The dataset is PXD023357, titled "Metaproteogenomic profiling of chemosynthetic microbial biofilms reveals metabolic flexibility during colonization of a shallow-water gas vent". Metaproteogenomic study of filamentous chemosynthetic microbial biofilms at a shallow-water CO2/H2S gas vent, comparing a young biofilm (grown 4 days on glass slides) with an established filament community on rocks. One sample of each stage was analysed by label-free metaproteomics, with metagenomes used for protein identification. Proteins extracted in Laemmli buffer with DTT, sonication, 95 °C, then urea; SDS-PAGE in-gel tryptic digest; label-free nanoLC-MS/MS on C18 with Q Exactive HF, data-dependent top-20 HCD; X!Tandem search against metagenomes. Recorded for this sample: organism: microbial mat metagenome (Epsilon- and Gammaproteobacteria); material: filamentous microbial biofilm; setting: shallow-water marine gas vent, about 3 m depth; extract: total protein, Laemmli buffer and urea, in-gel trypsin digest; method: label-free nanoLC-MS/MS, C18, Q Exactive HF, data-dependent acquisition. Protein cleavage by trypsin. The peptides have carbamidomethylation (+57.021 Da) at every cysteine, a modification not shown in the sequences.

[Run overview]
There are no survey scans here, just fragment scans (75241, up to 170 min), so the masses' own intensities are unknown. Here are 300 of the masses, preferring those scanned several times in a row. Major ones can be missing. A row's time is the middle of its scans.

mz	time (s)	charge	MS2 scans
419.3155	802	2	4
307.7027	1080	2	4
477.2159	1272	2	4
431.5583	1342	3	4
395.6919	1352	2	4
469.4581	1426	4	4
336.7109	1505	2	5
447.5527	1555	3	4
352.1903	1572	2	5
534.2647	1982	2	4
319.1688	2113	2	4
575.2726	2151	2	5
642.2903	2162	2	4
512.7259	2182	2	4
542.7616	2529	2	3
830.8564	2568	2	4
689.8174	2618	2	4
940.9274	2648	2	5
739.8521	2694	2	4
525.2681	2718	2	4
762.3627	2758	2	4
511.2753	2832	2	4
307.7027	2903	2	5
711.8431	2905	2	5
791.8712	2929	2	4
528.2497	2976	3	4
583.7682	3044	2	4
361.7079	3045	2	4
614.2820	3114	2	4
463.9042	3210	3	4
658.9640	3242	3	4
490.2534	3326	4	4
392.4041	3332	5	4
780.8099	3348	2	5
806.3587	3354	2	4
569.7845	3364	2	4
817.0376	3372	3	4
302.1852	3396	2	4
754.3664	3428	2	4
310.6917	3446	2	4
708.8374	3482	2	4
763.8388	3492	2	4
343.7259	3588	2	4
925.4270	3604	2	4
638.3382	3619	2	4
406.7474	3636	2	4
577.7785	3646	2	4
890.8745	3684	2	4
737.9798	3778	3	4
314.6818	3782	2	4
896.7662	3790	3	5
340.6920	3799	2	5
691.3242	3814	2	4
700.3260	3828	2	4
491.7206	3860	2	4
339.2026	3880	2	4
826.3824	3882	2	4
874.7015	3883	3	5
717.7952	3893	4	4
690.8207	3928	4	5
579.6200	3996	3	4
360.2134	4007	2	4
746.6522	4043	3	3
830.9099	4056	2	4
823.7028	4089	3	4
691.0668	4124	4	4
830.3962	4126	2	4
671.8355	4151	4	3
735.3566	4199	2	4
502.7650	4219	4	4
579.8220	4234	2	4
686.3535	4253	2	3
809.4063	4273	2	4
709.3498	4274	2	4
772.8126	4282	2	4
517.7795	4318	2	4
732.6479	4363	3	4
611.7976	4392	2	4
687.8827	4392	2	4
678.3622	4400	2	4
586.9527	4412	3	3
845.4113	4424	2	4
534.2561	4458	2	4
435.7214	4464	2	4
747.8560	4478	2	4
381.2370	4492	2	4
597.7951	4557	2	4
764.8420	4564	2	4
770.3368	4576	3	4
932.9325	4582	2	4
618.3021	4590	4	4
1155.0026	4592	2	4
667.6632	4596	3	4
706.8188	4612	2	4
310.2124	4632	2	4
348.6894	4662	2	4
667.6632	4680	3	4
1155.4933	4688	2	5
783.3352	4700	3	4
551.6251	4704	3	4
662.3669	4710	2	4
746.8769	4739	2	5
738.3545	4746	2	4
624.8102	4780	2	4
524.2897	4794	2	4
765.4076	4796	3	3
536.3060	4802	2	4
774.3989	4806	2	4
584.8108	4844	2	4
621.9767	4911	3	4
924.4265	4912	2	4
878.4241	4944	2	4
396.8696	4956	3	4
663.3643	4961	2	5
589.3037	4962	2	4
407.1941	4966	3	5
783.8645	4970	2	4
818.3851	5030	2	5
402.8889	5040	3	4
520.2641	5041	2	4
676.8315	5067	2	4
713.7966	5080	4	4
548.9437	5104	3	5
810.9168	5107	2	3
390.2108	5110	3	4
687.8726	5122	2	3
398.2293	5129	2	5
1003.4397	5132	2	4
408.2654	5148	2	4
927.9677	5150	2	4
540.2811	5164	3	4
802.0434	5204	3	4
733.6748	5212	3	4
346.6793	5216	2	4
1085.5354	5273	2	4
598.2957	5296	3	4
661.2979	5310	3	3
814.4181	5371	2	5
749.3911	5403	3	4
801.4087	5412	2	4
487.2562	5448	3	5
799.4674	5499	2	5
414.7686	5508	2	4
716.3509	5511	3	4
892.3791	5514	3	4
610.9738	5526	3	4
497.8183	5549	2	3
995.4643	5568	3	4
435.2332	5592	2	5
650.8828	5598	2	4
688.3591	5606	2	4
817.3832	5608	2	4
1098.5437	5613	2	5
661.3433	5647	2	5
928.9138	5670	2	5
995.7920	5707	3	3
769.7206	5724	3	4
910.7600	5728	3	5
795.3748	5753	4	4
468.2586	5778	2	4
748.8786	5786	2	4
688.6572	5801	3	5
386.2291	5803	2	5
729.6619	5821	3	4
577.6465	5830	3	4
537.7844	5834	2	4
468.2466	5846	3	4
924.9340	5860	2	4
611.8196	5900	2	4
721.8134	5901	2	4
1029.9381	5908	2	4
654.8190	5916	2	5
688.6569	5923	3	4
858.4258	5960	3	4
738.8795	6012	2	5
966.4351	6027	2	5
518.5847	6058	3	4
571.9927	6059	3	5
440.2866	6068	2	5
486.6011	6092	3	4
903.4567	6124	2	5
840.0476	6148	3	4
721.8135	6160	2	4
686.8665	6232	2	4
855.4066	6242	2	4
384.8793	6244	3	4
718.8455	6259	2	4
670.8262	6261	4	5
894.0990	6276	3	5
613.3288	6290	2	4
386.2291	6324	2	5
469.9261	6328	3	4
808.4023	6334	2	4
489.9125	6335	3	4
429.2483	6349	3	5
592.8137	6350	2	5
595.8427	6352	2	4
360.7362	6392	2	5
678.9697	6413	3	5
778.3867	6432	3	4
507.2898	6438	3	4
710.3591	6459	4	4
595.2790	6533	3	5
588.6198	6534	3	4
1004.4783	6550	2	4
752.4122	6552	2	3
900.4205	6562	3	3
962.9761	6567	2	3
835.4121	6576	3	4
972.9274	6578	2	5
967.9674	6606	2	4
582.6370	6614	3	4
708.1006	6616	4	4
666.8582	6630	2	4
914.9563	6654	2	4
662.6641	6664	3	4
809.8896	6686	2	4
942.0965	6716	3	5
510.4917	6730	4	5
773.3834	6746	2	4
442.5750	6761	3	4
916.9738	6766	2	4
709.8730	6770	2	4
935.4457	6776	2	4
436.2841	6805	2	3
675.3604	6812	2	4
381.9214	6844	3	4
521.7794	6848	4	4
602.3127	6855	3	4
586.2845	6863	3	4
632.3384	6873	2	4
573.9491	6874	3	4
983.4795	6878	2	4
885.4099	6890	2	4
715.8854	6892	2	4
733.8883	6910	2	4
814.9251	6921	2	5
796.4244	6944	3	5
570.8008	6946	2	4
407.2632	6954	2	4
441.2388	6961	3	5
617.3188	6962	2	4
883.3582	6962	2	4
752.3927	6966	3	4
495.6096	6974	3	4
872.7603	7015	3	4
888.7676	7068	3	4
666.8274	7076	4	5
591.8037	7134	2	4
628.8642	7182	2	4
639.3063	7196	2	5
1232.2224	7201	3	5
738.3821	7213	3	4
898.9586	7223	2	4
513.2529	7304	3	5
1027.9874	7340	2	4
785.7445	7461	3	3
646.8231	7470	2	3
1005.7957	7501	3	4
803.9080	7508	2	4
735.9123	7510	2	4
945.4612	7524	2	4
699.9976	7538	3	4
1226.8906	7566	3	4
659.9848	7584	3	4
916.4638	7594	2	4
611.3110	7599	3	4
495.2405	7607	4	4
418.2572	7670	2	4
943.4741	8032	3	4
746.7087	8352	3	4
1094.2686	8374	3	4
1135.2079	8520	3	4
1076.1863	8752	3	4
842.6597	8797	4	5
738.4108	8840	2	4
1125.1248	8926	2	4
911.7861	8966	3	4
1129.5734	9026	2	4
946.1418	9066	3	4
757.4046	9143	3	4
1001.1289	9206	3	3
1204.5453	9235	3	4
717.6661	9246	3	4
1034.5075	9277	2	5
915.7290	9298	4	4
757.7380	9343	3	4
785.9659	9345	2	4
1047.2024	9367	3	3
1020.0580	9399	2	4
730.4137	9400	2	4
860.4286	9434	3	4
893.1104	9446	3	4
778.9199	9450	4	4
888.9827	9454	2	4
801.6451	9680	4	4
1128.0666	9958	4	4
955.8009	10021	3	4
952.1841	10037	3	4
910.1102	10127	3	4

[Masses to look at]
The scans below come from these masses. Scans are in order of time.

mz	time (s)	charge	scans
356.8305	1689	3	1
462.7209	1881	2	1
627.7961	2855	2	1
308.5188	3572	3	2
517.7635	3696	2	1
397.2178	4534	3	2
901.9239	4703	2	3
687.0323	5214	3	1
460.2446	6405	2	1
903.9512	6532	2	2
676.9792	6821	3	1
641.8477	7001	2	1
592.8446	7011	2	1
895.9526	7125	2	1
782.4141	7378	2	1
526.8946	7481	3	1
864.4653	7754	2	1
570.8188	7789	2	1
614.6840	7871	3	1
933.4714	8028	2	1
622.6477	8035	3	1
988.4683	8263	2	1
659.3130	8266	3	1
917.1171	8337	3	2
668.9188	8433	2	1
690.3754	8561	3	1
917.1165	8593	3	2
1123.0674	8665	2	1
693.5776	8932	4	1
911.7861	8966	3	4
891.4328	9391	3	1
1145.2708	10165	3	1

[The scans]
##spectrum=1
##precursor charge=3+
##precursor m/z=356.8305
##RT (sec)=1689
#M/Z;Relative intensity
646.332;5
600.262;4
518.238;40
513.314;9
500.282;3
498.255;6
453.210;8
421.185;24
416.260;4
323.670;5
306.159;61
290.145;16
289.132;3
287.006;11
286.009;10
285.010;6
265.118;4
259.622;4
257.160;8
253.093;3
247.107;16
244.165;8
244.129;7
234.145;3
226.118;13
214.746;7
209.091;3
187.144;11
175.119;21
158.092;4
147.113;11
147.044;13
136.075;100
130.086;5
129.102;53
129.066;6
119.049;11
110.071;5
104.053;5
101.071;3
Annotation:
- 175.119: y1 +R
- 306.159: y2 +M
- 421.185: y3 +D
- 518.238: y4 +P
- 259.622: y4^2
- 646.332: y5 +K
- 323.670: y5^2
- 453.210: y8^2 +GSD
- 158.092: y1-17
- 289.132: y2-17
- 244.129: internal-DK
- 104.053: immonium M
- 136.075: immonium Y
Proposed peptide: YGSDKPDMR
Posterior probability: 99%

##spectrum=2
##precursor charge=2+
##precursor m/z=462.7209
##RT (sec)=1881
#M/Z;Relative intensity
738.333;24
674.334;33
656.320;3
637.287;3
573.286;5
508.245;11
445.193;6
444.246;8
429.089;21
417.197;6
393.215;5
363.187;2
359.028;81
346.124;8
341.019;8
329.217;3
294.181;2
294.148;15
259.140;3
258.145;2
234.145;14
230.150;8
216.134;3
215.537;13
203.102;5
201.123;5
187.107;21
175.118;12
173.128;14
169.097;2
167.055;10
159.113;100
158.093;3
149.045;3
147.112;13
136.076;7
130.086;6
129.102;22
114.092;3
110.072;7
Annotation:
- 147.112: y1 +K
- 294.148: y2 +M(+15.99)
- 393.215: y3 +V
- 508.245: y4 +D
- 637.287: y5 +E
- 738.333: y6 +T
- 187.107: b2 +SV
- 417.197: b4 +TE
- 129.102: y1-18
- 130.086: y1-17
- 230.150: y2-64
- 329.217: y3-64
- 444.246: y4-64
- 573.286: y5-64
- 674.334: y6-64
- 169.097: b2-18
- 159.113: a2
- 346.124: internal-TED
- 445.193: internal-VTED
Proposed peptide: SVTEDVM(+15.99)K
Posterior probability: 99%

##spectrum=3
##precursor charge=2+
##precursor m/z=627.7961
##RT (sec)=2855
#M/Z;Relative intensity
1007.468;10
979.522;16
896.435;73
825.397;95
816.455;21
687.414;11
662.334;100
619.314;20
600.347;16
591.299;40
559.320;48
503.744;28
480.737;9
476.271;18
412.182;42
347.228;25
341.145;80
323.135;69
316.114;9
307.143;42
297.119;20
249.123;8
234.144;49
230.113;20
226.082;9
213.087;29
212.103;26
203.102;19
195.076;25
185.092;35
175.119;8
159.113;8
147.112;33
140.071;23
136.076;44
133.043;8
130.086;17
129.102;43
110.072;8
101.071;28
Annotation:
- 147.112: y1 +K
- 234.144: y2 +S
- 347.228: y3 +I
- 476.271: y4 +E
- 591.299: y5 +D
- 662.334: y6 +A
- 825.397: y7 +Y
- 896.435: y8 +A
- 129.102: y1-18
- 130.086: y1-17
- 1007.468: y9-17
- 503.744: y9-18^2
- 213.087: b2-18
- 341.145: b3-18
- 412.182: b4-18
- 203.102: a2
- 212.103: internal-TQ-18
- 230.113: internal-TQ
- 316.114: internal-ADE
- 101.071: immonium Q
- 136.076: immonium Y
Proposed peptide: ETQAYADEISK
Posterior probability: 99%

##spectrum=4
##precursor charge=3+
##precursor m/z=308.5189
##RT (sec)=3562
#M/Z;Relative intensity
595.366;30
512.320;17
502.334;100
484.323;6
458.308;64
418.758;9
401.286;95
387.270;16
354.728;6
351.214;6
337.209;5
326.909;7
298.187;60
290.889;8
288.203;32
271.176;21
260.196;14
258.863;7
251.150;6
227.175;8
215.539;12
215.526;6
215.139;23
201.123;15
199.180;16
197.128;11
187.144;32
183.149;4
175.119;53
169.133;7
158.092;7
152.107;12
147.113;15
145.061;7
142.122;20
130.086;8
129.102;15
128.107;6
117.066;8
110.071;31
Annotation:
- 175.119: y1 +R
- 288.203: y2 +L
- 401.286: y3 +L
- 458.308: y4 +G
- 595.366: y5 +H
- 298.187: y5^2
- 354.728: y6^2 +L
- 418.758: y8^2 +GA
- 145.061: b2 +SG
- 158.092: y1-17
- 271.176: y2-17
- 117.066: a2
- 199.180: internal-LL-28
- 227.175: internal-LL
- 251.150: internal-LH
- 110.071: immonium H
Proposed peptide: SGALHGLLR
Posterior probability: 99%

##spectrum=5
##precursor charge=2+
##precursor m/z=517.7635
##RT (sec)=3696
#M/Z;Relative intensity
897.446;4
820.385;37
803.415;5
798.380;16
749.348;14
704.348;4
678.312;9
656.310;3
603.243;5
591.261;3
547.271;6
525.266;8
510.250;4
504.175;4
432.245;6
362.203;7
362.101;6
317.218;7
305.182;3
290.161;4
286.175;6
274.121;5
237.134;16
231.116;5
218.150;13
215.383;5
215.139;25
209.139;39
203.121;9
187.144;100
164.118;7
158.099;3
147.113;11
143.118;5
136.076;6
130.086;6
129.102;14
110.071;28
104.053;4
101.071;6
Annotation:
- 147.113: y1 +K
- 218.150: y2 +A
- 317.218: y3 +V
- 432.245: y4 +D
- 547.271: y5 +D
- 678.312: y6 +M
- 749.348: y7 +A
- 820.385: y8 +A
- 215.139: b2 +TL
- 286.175: b3 +A
- 129.102: y1-18
- 130.086: y1-17
- 187.144: a2
- 274.121: internal-AAM
- 362.101: internal-MDD
- 104.053: immonium M
Proposed peptide: TLAAMDDVAK
Posterior probability: 99%

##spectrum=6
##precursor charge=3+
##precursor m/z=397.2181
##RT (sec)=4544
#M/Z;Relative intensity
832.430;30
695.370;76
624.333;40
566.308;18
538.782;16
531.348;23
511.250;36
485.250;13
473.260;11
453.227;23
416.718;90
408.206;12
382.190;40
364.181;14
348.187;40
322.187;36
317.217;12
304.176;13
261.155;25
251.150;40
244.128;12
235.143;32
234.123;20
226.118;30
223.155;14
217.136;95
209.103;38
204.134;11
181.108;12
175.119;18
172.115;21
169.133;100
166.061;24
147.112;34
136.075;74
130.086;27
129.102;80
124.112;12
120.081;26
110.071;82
Annotation:
- 147.112: y1 +K
- 261.155: y2 +N
- 348.187: y3 +S
- 511.250: y4 +Y
- 624.333: y5 +L
- 695.370: y6 +A
- 832.430: y7 +H
- 416.718: y7^2
- 473.260: y8^2 +I
- 538.782: y9^2 +M
- 566.308: b5
- 129.102: y1-18
- 130.086: y1-17
- 244.128: y2-17
- 408.206: y7-17^2
- 217.136: a2
- 181.108: internal-HA-28
- 209.103: internal-HA
- 223.155: internal-IH-28
- 251.150: internal-IH
- 322.187: internal-IHA
- 382.190: internal-MIH
- 453.227: internal-MIHA
- 485.250: internal-HALY
- 110.071: immonium H
- 136.075: immonium Y
Proposed peptide: LMIHALYSNK
Posterior probability: 99%

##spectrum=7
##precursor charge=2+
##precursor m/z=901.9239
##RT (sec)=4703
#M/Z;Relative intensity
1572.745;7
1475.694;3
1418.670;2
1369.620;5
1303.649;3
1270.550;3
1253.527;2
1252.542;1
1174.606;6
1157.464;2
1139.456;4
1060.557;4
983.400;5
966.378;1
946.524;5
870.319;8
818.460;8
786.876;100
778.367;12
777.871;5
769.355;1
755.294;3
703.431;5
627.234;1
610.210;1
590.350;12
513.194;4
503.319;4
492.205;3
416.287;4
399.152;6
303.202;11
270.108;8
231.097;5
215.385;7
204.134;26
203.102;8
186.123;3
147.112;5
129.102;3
Annotation:
- 147.112: y1 +K
- 204.134: y2 +G
- 303.202: y3 +V
- 416.287: y4 +L
- 503.319: y5 +S
- 590.350: y6 +S
- 703.431: y7 +I
- 818.460: y8 +D
- 946.524: y9 +Q
- 1060.557: y10 +N
- 1174.606: y11 +N
- 1303.649: y12 +E
- 1418.670: y13 +D
- 1475.694: y14 +G
- 1572.745: y15 +P
- 786.876: y15^2
- 231.097: b2 +TE
- 129.102: y1-18
- 186.123: y2-18
- 777.871: y15-18^2
- 778.367: y15-17^2
- 203.102: a2
- 270.108: internal-PGD
- 399.152: internal-EPGD
- 513.194: internal-PGDEN
- 627.234: internal-PGDENN
Proposed peptide: TEPGDENNQDISSLVGK
Posterior probability: 99%

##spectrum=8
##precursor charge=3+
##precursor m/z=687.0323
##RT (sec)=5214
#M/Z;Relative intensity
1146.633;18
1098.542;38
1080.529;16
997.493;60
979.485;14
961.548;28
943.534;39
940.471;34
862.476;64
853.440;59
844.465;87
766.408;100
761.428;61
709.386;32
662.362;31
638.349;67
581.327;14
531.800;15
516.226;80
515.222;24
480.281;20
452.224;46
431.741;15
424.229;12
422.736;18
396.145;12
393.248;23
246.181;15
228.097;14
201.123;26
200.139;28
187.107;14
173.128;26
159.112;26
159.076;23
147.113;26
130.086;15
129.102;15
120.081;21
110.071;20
Annotation:
- 147.113: y1 +K
- 246.181: y2 +V
- 393.248: y3 +F
- 480.281: y4 +S
- 581.327: y5 +T
- 638.349: y6 +G
- 709.386: y7 +A
- 766.408: y8 +G
- 853.440: y9 +S
- 940.471: y10 +S
- 997.493: y11 +G
- 1098.542: y12 +T
- 201.123: b2 +SI
- 862.476: b8
- 431.741: b8^2
- 961.548: b9 +V
- 531.800: b10^2 +T
- 129.102: y1-18
- 130.086: y1-17
- 979.485: y11-18
- 1080.529: y12-18
- 844.465: b8-18
- 422.736: b8-18^2
- 943.534: b9-18
- 173.128: a2
- 159.076: internal-TG
- 110.071: immonium H
- 120.081: immonium F
Proposed peptide: SIQH(+15.99)PVIAVTGSSGAGTSFVK
Posterior probability: 25%
Other possibilities: SIQHP(+15.99)VIAVTGSSGAGTSFVK - 20%; another sequence or form - 55%
Too few site-determining ions to place the modification firmly.

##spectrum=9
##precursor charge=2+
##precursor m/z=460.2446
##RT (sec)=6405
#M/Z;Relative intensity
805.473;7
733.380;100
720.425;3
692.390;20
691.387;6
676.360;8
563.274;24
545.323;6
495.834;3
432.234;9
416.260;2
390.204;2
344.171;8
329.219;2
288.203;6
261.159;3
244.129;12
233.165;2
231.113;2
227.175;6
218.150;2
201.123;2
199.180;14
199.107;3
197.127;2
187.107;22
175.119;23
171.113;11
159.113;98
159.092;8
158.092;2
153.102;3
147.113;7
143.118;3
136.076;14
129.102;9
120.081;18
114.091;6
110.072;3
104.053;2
Annotation:
- 175.119: y1 +R
- 432.234: y3 +AW
- 563.274: y4 +M
- 676.360: y5 +L
- 733.380: y6 +G
- 187.107: b2 +SV
- 244.129: b3 +G
- 158.092: y1-17
- 344.171: y2-17
- 159.113: a2
- 143.118: internal-GL-28
- 171.113: internal-GL
- 104.053: immonium M
- 159.092: immonium W
Proposed peptide: SVGLMAWR
Posterior probability: 80%
Other possibilities: another sequence or form - 20%

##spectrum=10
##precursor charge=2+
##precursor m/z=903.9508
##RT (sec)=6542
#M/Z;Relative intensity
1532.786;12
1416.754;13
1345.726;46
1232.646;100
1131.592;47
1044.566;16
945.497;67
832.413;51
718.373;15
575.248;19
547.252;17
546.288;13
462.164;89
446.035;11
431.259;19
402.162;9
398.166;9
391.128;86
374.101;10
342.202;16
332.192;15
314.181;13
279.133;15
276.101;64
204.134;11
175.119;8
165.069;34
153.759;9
Annotation:
- 204.134: y2 +GK
- 332.192: y3 +Q
- 431.259: y4 +V
- 546.288: y5 +D
- 718.373: y7 +TA
- 832.413: y8 +N
- 945.497: y9 +I
- 1044.566: y10 +V
- 1131.592: y11 +S
- 1232.646: y12 +T
- 1345.726: y13 +I
- 1416.754: y14 +A
- 276.101: b2 +M(+15.99)Q
- 391.128: b3 +D
- 462.164: b4 +A
- 575.248: b5 +I
- 314.181: y3-18
- 374.101: b3-17
- 398.166: b4-64
- 547.252: a5
- 402.162: internal-NTAD
Proposed peptide: M(+15.99)QDAITSVINTADVQGK
Posterior probability: 99%

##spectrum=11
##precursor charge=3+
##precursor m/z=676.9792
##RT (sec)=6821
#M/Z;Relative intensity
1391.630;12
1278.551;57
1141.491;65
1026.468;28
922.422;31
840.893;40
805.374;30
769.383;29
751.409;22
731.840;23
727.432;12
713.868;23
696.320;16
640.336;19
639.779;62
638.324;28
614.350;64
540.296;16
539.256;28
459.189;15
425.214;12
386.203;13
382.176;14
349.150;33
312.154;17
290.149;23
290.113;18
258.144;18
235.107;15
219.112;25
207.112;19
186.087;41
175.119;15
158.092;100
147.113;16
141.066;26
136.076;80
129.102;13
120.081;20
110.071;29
Annotation:
- 175.119: y1 +R
- 425.214: y3 +YS
- 539.256: y4 +N
- 638.324: y5 +V
- 751.409: y6 +I
- 1026.468: y8 +CD
- 1141.491: y9 +D
- 1278.551: y10 +H
- 639.779: y10^2
- 696.320: y11^2 +L
- 731.840: y12^2 +A
- 805.374: y13^2 +F
- 840.893: y14^2 +A
- 922.422: y15^2 +Y
- 186.087: b2 +NA
- 349.150: b3 +Y
- 158.092: a2
- 207.112: internal-AY-28
- 219.112: internal-AF
- 235.107: internal-AY
- 290.149: internal-AFA
- 382.176: internal-YAF
- 110.071: immonium H
- 120.081: immonium F
- 136.076: immonium Y
Proposed peptide: NAYAFALHDCDIVNYSR
Posterior probability: 99%

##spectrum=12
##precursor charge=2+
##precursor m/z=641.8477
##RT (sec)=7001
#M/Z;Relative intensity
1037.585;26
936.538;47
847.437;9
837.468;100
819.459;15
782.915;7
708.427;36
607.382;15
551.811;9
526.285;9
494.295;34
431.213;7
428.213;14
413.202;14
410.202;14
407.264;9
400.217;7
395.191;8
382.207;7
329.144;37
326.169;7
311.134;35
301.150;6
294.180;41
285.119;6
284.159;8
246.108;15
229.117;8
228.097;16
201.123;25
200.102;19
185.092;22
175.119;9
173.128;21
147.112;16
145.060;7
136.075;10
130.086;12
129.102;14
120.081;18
Annotation:
- 147.112: y1 +K
- 294.180: y2 +F
- 407.264: y3 +I
- 494.295: y4 +S
- 607.382: y5 +I
- 708.427: y6 +T
- 837.468: y7 +E
- 936.538: y8 +V
- 1037.585: y9 +T
- 145.060: b2 +SG
- 246.108: b3 +T
- 129.102: y1-18
- 130.086: y1-17
- 819.459: y7-18
- 228.097: b3-18
- 329.144: b4-18
- 428.213: b5-18
- 173.128: internal-TV-28
- 201.123: internal-TV
- 229.117: internal-VE
- 431.213: internal-TTVE
- 120.081: immonium F
Proposed peptide: SGTTVETISIFK
Posterior probability: 70%
Other possibilities: SGTTVETLSIFK - 30%
Mass alone cannot separate the I and L versions.

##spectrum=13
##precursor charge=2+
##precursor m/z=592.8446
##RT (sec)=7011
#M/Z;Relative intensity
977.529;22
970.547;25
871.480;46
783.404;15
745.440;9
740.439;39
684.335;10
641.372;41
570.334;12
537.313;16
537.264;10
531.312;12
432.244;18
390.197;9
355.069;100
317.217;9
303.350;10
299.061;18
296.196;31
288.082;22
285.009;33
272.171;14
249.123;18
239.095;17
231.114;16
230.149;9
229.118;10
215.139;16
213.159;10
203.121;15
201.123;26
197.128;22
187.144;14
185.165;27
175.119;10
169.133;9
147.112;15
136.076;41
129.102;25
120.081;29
Annotation:
- 175.119: y1 +R
- 272.171: y2 +P
- 570.334: y5 +NLA
- 641.372: y6 +A
- 740.439: y7 +V
- 871.480: y8 +M
- 970.547: y9 +V
- 215.139: b2 +LT
- 197.128: b2-18
- 296.196: b3-18
- 187.144: a2
Proposed peptide: LTVMVANLAPR
Posterior probability: 99%

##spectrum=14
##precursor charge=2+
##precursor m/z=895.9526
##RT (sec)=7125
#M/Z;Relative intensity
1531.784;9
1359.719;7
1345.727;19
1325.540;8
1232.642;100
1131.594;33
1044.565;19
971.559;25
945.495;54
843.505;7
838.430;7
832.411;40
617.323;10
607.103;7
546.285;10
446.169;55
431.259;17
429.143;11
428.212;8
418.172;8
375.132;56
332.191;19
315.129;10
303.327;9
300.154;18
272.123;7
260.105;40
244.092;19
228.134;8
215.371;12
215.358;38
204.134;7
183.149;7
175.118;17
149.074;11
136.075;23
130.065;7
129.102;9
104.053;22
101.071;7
Against scan 10, the neutral mass is about 16.00 Da lighter. Recurring here: scan 10's y4, y5, y8, y9, y10, y11, y12 and y13. Shifted by that mass: that scan's b2 to 260.105, b3 to 375.132, b4 to 446.169.
Annotation:
- 204.134: y2 +GK
- 332.191: y3 +Q
- 431.259: y4 +V
- 546.285: y5 +D
- 617.323: y6 +A
- 832.411: y8 +NT
- 945.495: y9 +I
- 1044.565: y10 +V
- 1131.594: y11 +S
- 1232.642: y12 +T
- 1345.727: y13 +I
- 1531.784: y15 +DA
- 260.105: b2 +MQ
- 375.132: b3 +D
- 446.169: b4 +A
- 129.102: y1-18
- 429.143: b4-17
- 418.172: a4
- 228.134: internal-IN
- 244.092: internal-QD
- 300.154: internal-DAI
- 315.129: internal-QDA
- 428.212: internal-QDAI
- 101.071: immonium Q
- 104.053: immonium M
Proposed peptide: MQDAITSVINTADVQGK
Posterior probability: 99%

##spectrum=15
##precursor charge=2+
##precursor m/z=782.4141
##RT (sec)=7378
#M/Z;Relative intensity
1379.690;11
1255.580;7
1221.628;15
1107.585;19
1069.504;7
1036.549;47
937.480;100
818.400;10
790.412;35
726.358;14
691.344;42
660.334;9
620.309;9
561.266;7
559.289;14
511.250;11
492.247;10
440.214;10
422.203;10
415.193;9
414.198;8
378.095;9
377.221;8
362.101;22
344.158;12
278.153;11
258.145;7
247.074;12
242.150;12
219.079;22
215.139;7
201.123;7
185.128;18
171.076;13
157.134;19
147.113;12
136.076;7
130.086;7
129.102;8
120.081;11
Annotation:
- 147.113: y1 +K
- 278.153: y2 +M
- 377.221: y3 +V
- 492.247: y4 +D
- 620.309: y5 +Q
- 691.344: y6 +A
- 790.412: y7 +V
- 937.480: y8 +F
- 1036.549: y9 +V
- 1107.585: y10 +A
- 1221.628: y11 +N
- 1379.690: y13 +GT
- 185.128: b2 +LA
- 242.150: b3 +G
- 129.102: y1-18
- 130.086: y1-17
- 440.214: b5-17
- 511.250: b6-17
- 157.134: a2
- 344.158: internal-AGTN
- 414.198: internal-VAQD
- 120.081: immonium F
Proposed peptide: LAGTNAVFVAQDVMK
Posterior probability: 99%

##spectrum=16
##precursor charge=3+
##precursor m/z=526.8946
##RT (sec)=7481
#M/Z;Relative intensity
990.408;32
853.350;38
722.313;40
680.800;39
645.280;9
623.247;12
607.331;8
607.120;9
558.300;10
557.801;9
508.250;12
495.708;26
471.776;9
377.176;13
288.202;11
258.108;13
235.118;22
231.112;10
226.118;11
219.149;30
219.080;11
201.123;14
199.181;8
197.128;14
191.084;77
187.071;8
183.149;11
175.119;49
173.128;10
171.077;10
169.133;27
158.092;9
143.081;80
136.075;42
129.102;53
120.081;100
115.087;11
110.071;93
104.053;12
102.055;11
Annotation:
- 175.119: y1 +R
- 377.176: y3 +SD
- 623.247: y5 +MD
- 722.313: y6 +V
- 853.350: y7 +M
- 990.408: y8 +H
- 495.708: y8^2
- 680.800: y12^2
- 219.080: b2 +AM(+15.99)
- 158.092: y1-17
- 226.118: b3-64
- 191.084: a2
- 187.071: internal-AD
- 258.108: internal-ADA
- 104.053: immonium M
- 110.071: immonium H
Proposed peptide: AM(+15.99)ADALHMVMDSDR
Posterior probability: 99%

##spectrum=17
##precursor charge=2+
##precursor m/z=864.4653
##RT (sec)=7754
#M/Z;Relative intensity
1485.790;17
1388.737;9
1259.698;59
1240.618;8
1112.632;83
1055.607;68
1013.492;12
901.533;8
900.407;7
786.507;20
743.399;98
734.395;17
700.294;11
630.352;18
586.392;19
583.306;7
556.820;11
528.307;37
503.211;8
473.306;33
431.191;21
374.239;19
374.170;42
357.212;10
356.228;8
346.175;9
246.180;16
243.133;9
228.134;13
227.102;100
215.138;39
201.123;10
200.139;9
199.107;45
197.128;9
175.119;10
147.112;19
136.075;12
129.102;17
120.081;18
Annotation: no ion series assigned
Proposed peptide: none found

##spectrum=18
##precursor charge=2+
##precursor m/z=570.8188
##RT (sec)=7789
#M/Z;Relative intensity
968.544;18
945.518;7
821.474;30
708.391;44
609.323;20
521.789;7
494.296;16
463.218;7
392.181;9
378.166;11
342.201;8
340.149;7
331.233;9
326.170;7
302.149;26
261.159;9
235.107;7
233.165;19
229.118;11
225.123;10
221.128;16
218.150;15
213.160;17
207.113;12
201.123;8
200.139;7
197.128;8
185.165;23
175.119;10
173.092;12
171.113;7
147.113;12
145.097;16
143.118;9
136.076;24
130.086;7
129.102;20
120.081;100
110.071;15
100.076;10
Annotation:
- 147.113: y1 +K
- 218.150: y2 +A
- 331.233: y3 +L
- 494.296: y4 +Y
- 609.323: y5 +D
- 708.391: y6 +V
- 821.474: y7 +L
- 968.544: y8 +F
- 173.092: b2 +AT
- 129.102: y1-18
- 130.086: y1-17
- 200.139: y2-18
- 201.123: y2-17
- 302.149: b3-18
- 145.097: a2
- 185.165: internal-LV-28
- 213.160: internal-LV
- 233.165: internal-FL-28
- 261.159: internal-FL
- 378.166: internal-VDY
- 392.181: internal-DYL
- 463.218: internal-DYLA
- 120.081: immonium F
- 136.076: immonium Y
Proposed peptide: ATFLVDYLAK
Posterior probability: 99%

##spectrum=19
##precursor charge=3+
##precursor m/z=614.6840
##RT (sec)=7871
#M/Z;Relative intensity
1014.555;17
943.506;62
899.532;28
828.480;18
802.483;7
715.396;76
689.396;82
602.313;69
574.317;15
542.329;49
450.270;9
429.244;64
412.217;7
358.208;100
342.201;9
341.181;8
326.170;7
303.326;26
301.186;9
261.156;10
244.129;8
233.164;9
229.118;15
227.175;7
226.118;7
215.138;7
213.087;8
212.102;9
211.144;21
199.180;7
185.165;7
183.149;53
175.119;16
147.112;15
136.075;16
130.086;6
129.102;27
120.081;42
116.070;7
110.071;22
Annotation:
- 147.112: y1 +K
- 261.156: y2 +N
- 358.208: y3 +P
- 429.244: y4 +A
- 542.329: y5 +I
- 689.396: y6 +F
- 802.483: y7 +I
- 899.532: y8 +P
- 450.270: y8^2
- 1014.555: y9 +D
- 602.313: b6
- 715.396: b7 +I
- 828.480: b8 +I
- 943.506: b9 +D
- 129.102: y1-18
- 130.086: y1-17
- 244.129: y2-17
- 341.181: y3-17
- 412.217: y4-17
- 574.317: a6
- 183.149: internal-PI-28
- 199.180: internal-II-28
- 211.144: internal-PI
- 212.102: internal-PN
- 213.087: internal-DP
- 227.175: internal-II
- 229.118: internal-ID
- 326.170: internal-IDP
- 342.201: internal-IID
- 120.081: immonium F
Proposed peptide: KSESGIIIDPIFIAPNK
Posterior probability: 99%

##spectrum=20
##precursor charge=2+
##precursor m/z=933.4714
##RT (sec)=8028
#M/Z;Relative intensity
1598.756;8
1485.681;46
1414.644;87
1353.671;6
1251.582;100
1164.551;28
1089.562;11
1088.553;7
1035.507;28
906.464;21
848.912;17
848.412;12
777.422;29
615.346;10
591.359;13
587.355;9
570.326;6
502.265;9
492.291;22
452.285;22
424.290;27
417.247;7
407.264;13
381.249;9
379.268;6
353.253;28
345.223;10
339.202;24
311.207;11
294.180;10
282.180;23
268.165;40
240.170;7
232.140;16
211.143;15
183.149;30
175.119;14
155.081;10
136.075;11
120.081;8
Annotation:
- 175.119: y1 +R
- 232.140: y2 +G
- 345.223: y3 +L
- 492.291: y4 +F
- 591.359: y5 +V
- 777.422: y7 +GE
- 906.464: y8 +E
- 1035.507: y9 +E
- 1164.551: y10 +E
- 1251.582: y11 +S
- 1414.644: y12 +Y
- 1485.681: y13 +A
- 1598.756: y14 +L
- 848.412: y15^2 +P
- 268.165: b3 +LGP
- 381.249: b4 +L
- 452.285: b5 +A
- 615.346: b6 +Y
- 240.170: a3
- 353.253: a4
- 424.290: a5
- 587.355: a6
- 155.081: internal-GP
- 183.149: internal-PL-28
- 211.143: internal-PL
- 282.180: internal-PLA
- 339.202: internal-GPLA
- 417.247: internal-VFLG
- 120.081: immonium F
- 136.075: immonium Y
- 848.912: y15^2 M+1
Proposed peptide: LGPLAYSEEEGEVFLGR
Posterior probability: 99%

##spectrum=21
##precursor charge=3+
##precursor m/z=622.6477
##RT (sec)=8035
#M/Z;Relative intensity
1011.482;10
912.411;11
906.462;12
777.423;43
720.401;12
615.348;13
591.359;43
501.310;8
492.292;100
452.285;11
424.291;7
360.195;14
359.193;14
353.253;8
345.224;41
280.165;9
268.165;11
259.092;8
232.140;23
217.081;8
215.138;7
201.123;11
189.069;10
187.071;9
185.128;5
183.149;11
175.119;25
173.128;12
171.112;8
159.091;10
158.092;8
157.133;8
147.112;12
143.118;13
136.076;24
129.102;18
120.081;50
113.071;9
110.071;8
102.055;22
Same neutral mass as scan 20, in a different charge state and at about the same time. Shared peaks include that scan's b6, y1, y2, y3, y4, y5, y7 and y8.
Annotation:
- 175.119: y1 +R
- 232.140: y2 +G
- 345.224: y3 +L
- 492.292: y4 +F
- 591.359: y5 +V
- 720.401: y6 +E
- 777.423: y7 +G
- 906.462: y8 +E
- 171.112: b2 +LG
- 268.165: b3 +P
- 452.285: b5 +LA
- 615.348: b6 +Y
- 158.092: y1-17
- 143.118: a2
- 424.291: a5
- 157.133: internal-LA-28
- 185.128: internal-LA
- 187.071: internal-EG
- 217.081: internal-SE
- 259.092: internal-EE
- 102.055: immonium E
- 120.081: immonium F
- 136.076: immonium Y
Proposed peptide: LGPLAYSEEEGEVFLGR
Posterior probability: 99%

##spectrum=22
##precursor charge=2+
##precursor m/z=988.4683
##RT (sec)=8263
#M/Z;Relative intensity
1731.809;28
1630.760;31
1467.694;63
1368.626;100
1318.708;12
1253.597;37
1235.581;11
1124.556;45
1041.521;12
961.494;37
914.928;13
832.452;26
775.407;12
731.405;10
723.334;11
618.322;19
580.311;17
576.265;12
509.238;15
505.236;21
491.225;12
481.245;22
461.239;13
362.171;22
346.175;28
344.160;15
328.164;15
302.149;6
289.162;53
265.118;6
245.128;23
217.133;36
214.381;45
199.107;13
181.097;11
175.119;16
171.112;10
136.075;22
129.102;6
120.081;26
Annotation:
- 175.119: y1 +R
- 289.162: y2 +N
- 505.236: y4 +TD
- 618.322: y5 +L
- 731.405: y6 +L
- 832.452: y7 +T
- 961.494: y8 +E
- 1124.556: y9 +Y
- 1253.597: y10 +E
- 1368.626: y11 +D
- 1467.694: y12 +V
- 1630.760: y13 +Y
- 1731.809: y14 +T
- 914.928: y15^2 +P
- 245.128: b2 +FP
- 346.175: b3 +T
- 509.238: b4 +Y
- 723.334: b6 +VD
- 1235.581: y10-18
- 328.164: b3-18
- 491.225: b4-18
- 217.133: a2
- 481.245: a4
- 171.112: internal-PT-28
- 181.097: internal-PT-18
- 199.107: internal-PT
- 265.118: internal-TY
- 344.160: internal-PTY-18
- 362.171: internal-PTY
- 461.239: internal-PTYV
- 576.265: internal-PTYVD
- 120.081: immonium F
- 136.075: immonium Y
Proposed peptide: FPTYVDEYETLLTDNR
Posterior probability: 99%

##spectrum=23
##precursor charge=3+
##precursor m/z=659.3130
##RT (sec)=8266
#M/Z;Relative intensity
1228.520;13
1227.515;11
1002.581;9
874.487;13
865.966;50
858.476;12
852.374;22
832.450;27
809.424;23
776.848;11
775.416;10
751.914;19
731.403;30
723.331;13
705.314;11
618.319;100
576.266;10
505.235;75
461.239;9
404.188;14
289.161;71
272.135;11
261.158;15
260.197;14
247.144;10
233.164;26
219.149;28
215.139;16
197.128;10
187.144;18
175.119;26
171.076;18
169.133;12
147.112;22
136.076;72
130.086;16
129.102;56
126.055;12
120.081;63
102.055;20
Same neutral mass as scan 22, at another charge and at about the same time. The peaks in common include that scan's b6, y1, y2, y4, y5, y6 and y7.
Annotation:
- 175.119: y1 +R
- 289.161: y2 +N
- 404.188: y3 +D
- 505.235: y4 +T
- 618.319: y5 +L
- 731.403: y6 +L
- 832.450: y7 +T
- 723.331: b6
- 852.374: b7 +E
- 272.135: y2-17
- 1227.515: b10-18
- 187.144: internal-TL-28
- 197.128: internal-TL-18
- 215.139: internal-TL
- 461.239: internal-PTYV
- 576.266: internal-PTYVD
- 102.055: immonium E
- 120.081: immonium F
- 136.076: immonium Y
- 1228.520: b10-18 M+1
Proposed peptide: FPTYVDEYETLLTDNR
Posterior probability: 99%

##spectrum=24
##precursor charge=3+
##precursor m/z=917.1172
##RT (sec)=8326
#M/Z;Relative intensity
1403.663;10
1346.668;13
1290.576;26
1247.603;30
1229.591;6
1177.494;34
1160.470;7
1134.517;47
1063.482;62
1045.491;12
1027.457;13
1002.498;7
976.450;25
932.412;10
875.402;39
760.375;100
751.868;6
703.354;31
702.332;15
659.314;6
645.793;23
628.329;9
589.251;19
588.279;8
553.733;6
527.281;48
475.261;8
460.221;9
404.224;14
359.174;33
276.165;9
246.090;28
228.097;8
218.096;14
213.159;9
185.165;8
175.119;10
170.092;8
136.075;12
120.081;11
Annotation:
- 175.119: y1 +R
- 276.165: y2 +T
- 404.224: y3 +Q
- 475.261: y4 +A
- 703.354: y6 +PM
- 760.375: y7 +G
- 875.402: y8 +D
- 976.450: y9 +T
- 1063.482: y10 +S
- 1134.517: y11 +A
- 1247.603: y12 +I
- 1346.668: y13 +V
- 246.090: b2 +NM
- 359.174: b3 +I
- 460.221: b4 +T
- 588.279: b6 +GA
- 659.314: b7 +A
- 1177.494: b12
- 1290.576: b13 +I
- 1403.663: b14 +L
- 1229.591: y12-18
- 1160.470: b12-17
- 218.096: a2
- 185.165: internal-LV-28
- 213.159: internal-LV
Proposed peptide: NMITGAAQM(+15.99)DGAILVIASTDGPMAQTR
Posterior probability: 99%

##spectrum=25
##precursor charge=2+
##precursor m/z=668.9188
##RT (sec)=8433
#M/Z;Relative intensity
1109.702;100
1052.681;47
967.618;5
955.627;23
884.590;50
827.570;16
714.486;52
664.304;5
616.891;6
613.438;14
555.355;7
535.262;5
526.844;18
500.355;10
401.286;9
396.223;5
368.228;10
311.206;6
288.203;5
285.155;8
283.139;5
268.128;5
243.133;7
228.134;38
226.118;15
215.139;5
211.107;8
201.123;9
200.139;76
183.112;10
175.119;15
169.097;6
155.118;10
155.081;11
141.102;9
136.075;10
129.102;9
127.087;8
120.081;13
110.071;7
Annotation:
- 288.203: y2 +VR(+14.02)
- 401.286: y3 +I
- 500.355: y4 +V
- 613.438: y5 +L
- 714.486: y6 +T
- 827.570: y7 +L
- 884.590: y8 +G
- 955.627: y9 +A
- 1052.681: y10 +P
- 526.844: y10^2
- 1109.702: y11 +G
- 555.355: y11^2
- 228.134: b2 +NI
- 285.155: b3 +G
- 211.107: b2-17
- 268.128: b3-17
- 200.139: a2
- 127.087: internal-GP-28
- 141.102: internal-PA-28
- 155.081: internal-GP
- 169.097: internal-PA
- 215.139: internal-LT
- 226.118: internal-GPA
- 283.139: internal-GPAG
Proposed peptide: NIGPAGLTLVIVR(+14.02)
Posterior probability: 20%
Other possibilities: NIGPAGLTIVLVR(+14.02) - 20%; NIGPAGLTIVIVR(+14.02) - 20%; another sequence or form - 40%
Mass alone cannot separate the I and L versions.

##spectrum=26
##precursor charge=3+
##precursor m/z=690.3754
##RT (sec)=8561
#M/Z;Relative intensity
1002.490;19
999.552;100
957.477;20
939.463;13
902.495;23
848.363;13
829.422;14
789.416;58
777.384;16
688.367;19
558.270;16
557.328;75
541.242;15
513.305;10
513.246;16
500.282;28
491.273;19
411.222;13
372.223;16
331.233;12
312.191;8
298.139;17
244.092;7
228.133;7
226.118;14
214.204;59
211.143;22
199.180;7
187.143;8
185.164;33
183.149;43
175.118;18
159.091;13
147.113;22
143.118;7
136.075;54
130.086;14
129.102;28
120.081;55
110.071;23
Annotation: no ion series assigned
Proposed peptide: no reliable match

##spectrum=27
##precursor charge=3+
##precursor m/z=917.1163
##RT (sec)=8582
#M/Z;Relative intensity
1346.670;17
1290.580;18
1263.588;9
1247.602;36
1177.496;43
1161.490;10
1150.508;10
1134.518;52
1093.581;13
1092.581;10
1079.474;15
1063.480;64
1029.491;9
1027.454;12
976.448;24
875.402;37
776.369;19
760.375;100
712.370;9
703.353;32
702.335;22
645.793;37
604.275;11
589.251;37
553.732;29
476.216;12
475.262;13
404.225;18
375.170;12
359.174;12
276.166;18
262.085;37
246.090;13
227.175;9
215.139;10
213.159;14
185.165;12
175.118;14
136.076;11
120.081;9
The same precursor as scan 24, but 4 min later. A modification may sit on another residue here, which would move the fragments between the two sites. Shared peaks include scan 24's y6, y7, y8, y9, y10, y11, y12 and y13.
Annotation:
- 175.118: y1 +R
- 276.166: y2 +T
- 404.225: y3 +Q
- 475.262: y4 +A
- 703.353: y6 +PM
- 760.375: y7 +G
- 875.402: y8 +D
- 976.448: y9 +T
- 1063.480: y10 +S
- 1134.518: y11 +A
- 1247.602: y12 +I
- 1346.670: y13 +V
- 262.085: b2 +NM(+15.99)
- 375.170: b3 +I
- 476.216: b4 +T
- 604.275: b6 +GA
- 1177.496: b12
- 1290.580: b13 +I
- 185.165: internal-LV-28
- 213.159: internal-LV
- 215.139: internal-IT
- 227.175: internal-IL
Proposed peptide: NM(+15.99)ITGAAQMDGAILVIASTDGPMAQTR
Posterior probability: 98%

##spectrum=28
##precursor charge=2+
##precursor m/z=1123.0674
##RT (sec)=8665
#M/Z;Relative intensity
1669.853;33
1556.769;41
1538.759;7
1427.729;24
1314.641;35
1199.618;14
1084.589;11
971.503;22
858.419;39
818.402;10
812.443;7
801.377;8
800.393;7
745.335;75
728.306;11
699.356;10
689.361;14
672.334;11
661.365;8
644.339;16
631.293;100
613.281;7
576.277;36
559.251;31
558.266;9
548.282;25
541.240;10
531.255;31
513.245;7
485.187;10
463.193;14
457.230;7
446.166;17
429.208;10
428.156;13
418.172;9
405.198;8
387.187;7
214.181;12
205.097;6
Annotation:
- 405.198: y3 +EEK
- 631.293: y5 +PE
- 745.335: y6 +N
- 858.419: y7 +I
- 971.503: y8 +I
- 1084.589: y9 +L
- 1199.618: y10 +D
- 1314.641: y11 +D
- 1427.729: y12 +I
- 1556.769: y13 +E
- 1669.853: y14 +I
- 205.097: b2 +FG
- 463.193: b5 +GSN
- 576.277: b6 +I
- 689.361: b7 +I
- 818.402: b8 +E
- 387.187: y3-18
- 613.281: y5-18
- 728.306: y6-17
- 1538.759: y13-18
- 446.166: b5-17
- 558.266: b6-18
- 559.251: b6-17
- 672.334: b7-17
- 800.393: b8-18
- 801.377: b8-17
- 548.282: a6
- 661.365: a7
- 457.230: internal-IDDL
- 485.187: internal-PEEE
Proposed peptide: FGGSNIIEIDDLIINPEEEK
Posterior probability: 99%

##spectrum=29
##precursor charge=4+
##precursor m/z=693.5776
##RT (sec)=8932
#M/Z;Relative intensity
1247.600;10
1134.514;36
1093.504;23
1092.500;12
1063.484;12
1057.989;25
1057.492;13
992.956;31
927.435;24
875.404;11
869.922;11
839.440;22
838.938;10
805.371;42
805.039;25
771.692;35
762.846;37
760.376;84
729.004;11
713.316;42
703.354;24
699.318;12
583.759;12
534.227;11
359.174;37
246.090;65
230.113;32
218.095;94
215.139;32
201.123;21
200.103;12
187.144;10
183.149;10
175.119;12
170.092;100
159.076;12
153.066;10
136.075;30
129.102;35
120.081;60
Annotation:
- 175.119: y1 +R
- 703.354: y6
- 760.376: y7 +G
- 875.404: y8 +D
- 1063.484: y10 +ST
- 1134.514: y11 +A
- 1247.600: y12 +I
- 927.435: y18^2
- 992.956: y19^2 +M
- 1092.500: y21^2 +AQ
- 246.090: b2 +NM
- 359.174: b3 +I
- 218.095: a2
- 200.103: internal-GAA
- 230.113: internal-TGA
Proposed peptide: NMITGAAQMDGAILVIASTDGPMAQTR with a calcium ion in place of two protons (+37.947 Da) (unlocalised)
Posterior probability: 40%
Other possibilities: another sequence or form - 60%

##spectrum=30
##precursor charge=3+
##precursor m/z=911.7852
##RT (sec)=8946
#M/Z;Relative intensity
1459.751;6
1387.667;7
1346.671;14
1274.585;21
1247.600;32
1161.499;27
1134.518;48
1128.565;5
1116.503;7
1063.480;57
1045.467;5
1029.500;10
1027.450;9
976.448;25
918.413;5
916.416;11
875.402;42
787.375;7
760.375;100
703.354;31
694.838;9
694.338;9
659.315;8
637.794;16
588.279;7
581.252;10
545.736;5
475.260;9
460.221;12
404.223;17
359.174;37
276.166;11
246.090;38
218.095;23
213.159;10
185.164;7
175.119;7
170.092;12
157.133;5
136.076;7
Compared with scan 27, the neutral mass is about 15.99 Da lighter. Recurring here: scan 27's y6, y7, y8, y9, y10, y11, y12 and y13. Shifted by that mass: that scan's b2 to 246.090, b3 to 359.174, b4 to 460.221, b6 to 588.279, b12 to 1161.499.
Annotation:
- 175.119: y1 +R
- 276.166: y2 +T
- 404.223: y3 +Q
- 475.260: y4 +A
- 703.354: y6 +PM
- 760.375: y7 +G
- 875.402: y8 +D
- 976.448: y9 +T
- 1063.480: y10 +S
- 1134.518: y11 +A
- 1247.600: y12 +I
- 1346.671: y13 +V
- 1459.751: y14 +L
- 246.090: b2 +NM
- 359.174: b3 +I
- 460.221: b4 +T
- 588.279: b6 +GA
- 659.315: b7 +A
- 787.375: b8 +Q
- 918.413: b9 +M
- 1161.499: b12 +DGA
- 1274.585: b13 +I
- 1387.667: b14 +L
- 1045.467: y10-18
- 1116.503: y11-18
- 1029.500: y20-17^2
- 1128.565: y23-18^2
- 218.095: a2
- 185.164: internal-LV-28
- 213.159: internal-LV
Proposed peptide: NMITGAAQMDGAILVIASTDGPMAQTR
Posterior probability: 99%

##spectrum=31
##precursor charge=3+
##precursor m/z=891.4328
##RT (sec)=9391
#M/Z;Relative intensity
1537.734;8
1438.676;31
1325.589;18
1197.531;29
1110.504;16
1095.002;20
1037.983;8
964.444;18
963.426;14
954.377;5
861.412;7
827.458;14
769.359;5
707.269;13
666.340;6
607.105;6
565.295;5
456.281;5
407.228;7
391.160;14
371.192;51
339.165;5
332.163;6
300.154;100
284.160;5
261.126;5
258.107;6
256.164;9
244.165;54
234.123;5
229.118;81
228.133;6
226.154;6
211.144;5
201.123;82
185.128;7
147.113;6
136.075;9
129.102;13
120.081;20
Annotation:
- 147.113: y1 +K
- 244.165: y2 +P
- 407.228: y3 +Y
- 565.295: y5 +SA
- 666.340: y6 +T
- 963.426: y8 +CH
- 1110.504: y9 +F
- 1197.531: y10 +S
- 1325.589: y11 +Q
- 1438.676: y12 +L
- 1537.734: y13 +V
- 964.444: y17^2
- 1037.983: y18^2 +F
- 1095.002: y19^2 +N
- 229.118: b2 +DL
- 300.154: b3 +A
- 371.192: b4 +A
- 129.102: y1-18
- 226.154: y2-18
- 201.123: a2
- 185.128: internal-LA
- 228.133: internal-LN
- 256.164: internal-LAA
- 391.160: internal-FGAD
- 120.081: immonium F
- 136.075: immonium Y
Proposed peptide: DLAALNFGADFVLQSFCHTSAYPK
Posterior probability: 99%

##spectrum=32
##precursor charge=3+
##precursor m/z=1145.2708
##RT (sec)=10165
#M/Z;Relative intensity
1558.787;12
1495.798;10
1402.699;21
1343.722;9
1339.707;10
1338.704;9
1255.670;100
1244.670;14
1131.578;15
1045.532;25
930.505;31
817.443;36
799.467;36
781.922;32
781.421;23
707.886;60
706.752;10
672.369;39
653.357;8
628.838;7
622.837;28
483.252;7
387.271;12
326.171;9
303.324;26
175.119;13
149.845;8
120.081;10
Annotation:
- 175.119: y1 +R
- 387.271: y3 +LV
- 799.467: y7
- 1045.532: y9 +DM
- 1255.670: y11 +PL
- 1402.699: y12 +M(+15.99)
- 1558.787: y14 +GV
- 930.505: b9
- 1131.578: b12 +GSG
- 1244.670: b13 +L
- 1343.722: b14 +V
- 1338.704: y12-64
- 326.171: internal-PLD
- 483.252: internal-PAGSGL
- 120.081: immonium F
- 1339.707: y12-64 M+1
Proposed peptide: FPIGISFPAGSGLVAFAAATGVM(+15.99)PLDMPESVLVR
Posterior probability: 70%
Other possibilities: FPIGISFPAGSGLVAFGAATGIM(+15.99)PLDMPESVLVR - 20%
Different peptides fit this precursor.

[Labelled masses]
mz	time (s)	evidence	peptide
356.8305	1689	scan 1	YGSDKPDMR
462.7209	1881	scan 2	SVTEDVM(+15.99)K
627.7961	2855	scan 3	ETQAYADEISK
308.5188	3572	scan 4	SGALHGLLR
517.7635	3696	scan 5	TLAAMDDVAK
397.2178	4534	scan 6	LMIHALYSNK
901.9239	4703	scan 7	TEPGDENNQDISSLVGK
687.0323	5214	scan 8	SIQH(+15.99)PVIAVTGSSGAGTSFVK (only a guess)
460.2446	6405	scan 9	SVGLMAWR (uncertain)
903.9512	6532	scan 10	M(+15.99)QDAITSVINTADVQGK
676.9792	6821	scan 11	NAYAFALHDCDIVNYSR
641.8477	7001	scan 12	SGTTVETISIFK (I or L uncertain)
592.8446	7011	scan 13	LTVMVANLAPR
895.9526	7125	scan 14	MQDAITSVINTADVQGK
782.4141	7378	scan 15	LAGTNAVFVAQDVMK
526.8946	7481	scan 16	AM(+15.99)ADALHMVMDSDR
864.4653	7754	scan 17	unassigned
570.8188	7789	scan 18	ATFLVDYLAK
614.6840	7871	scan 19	KSESGIIIDPIFIAPNK
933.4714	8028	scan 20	LGPLAYSEEEGEVFLGR
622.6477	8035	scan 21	LGPLAYSEEEGEVFLGR
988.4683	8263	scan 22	FPTYVDEYETLLTDNR
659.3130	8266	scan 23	FPTYVDEYETLLTDNR
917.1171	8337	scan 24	NMITGAAQM(+15.99)DGAILVIASTDGPMAQTR
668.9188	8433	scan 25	NIGPAGLTLVIVR(+14.02) (only a guess)
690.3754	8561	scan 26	unassigned
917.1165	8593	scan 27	NM(+15.99)ITGAAQMDGAILVIASTDGPMAQTR
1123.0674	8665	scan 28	FGGSNIIEIDDLIINPEEEK
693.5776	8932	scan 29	NMITGAAQMDGAILVIASTDGPMAQTR with a calcium ion in place of two protons (+37.947 Da) (unlocalised) (only a guess)
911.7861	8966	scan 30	NMITGAAQMDGAILVIASTDGPMAQTR
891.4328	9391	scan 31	DLAALNFGADFVLQSFCHTSAYPK
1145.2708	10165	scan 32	FPIGISFPAGSGLVAFAAATGVM(+15.99)PLDMPESVLVR (uncertain)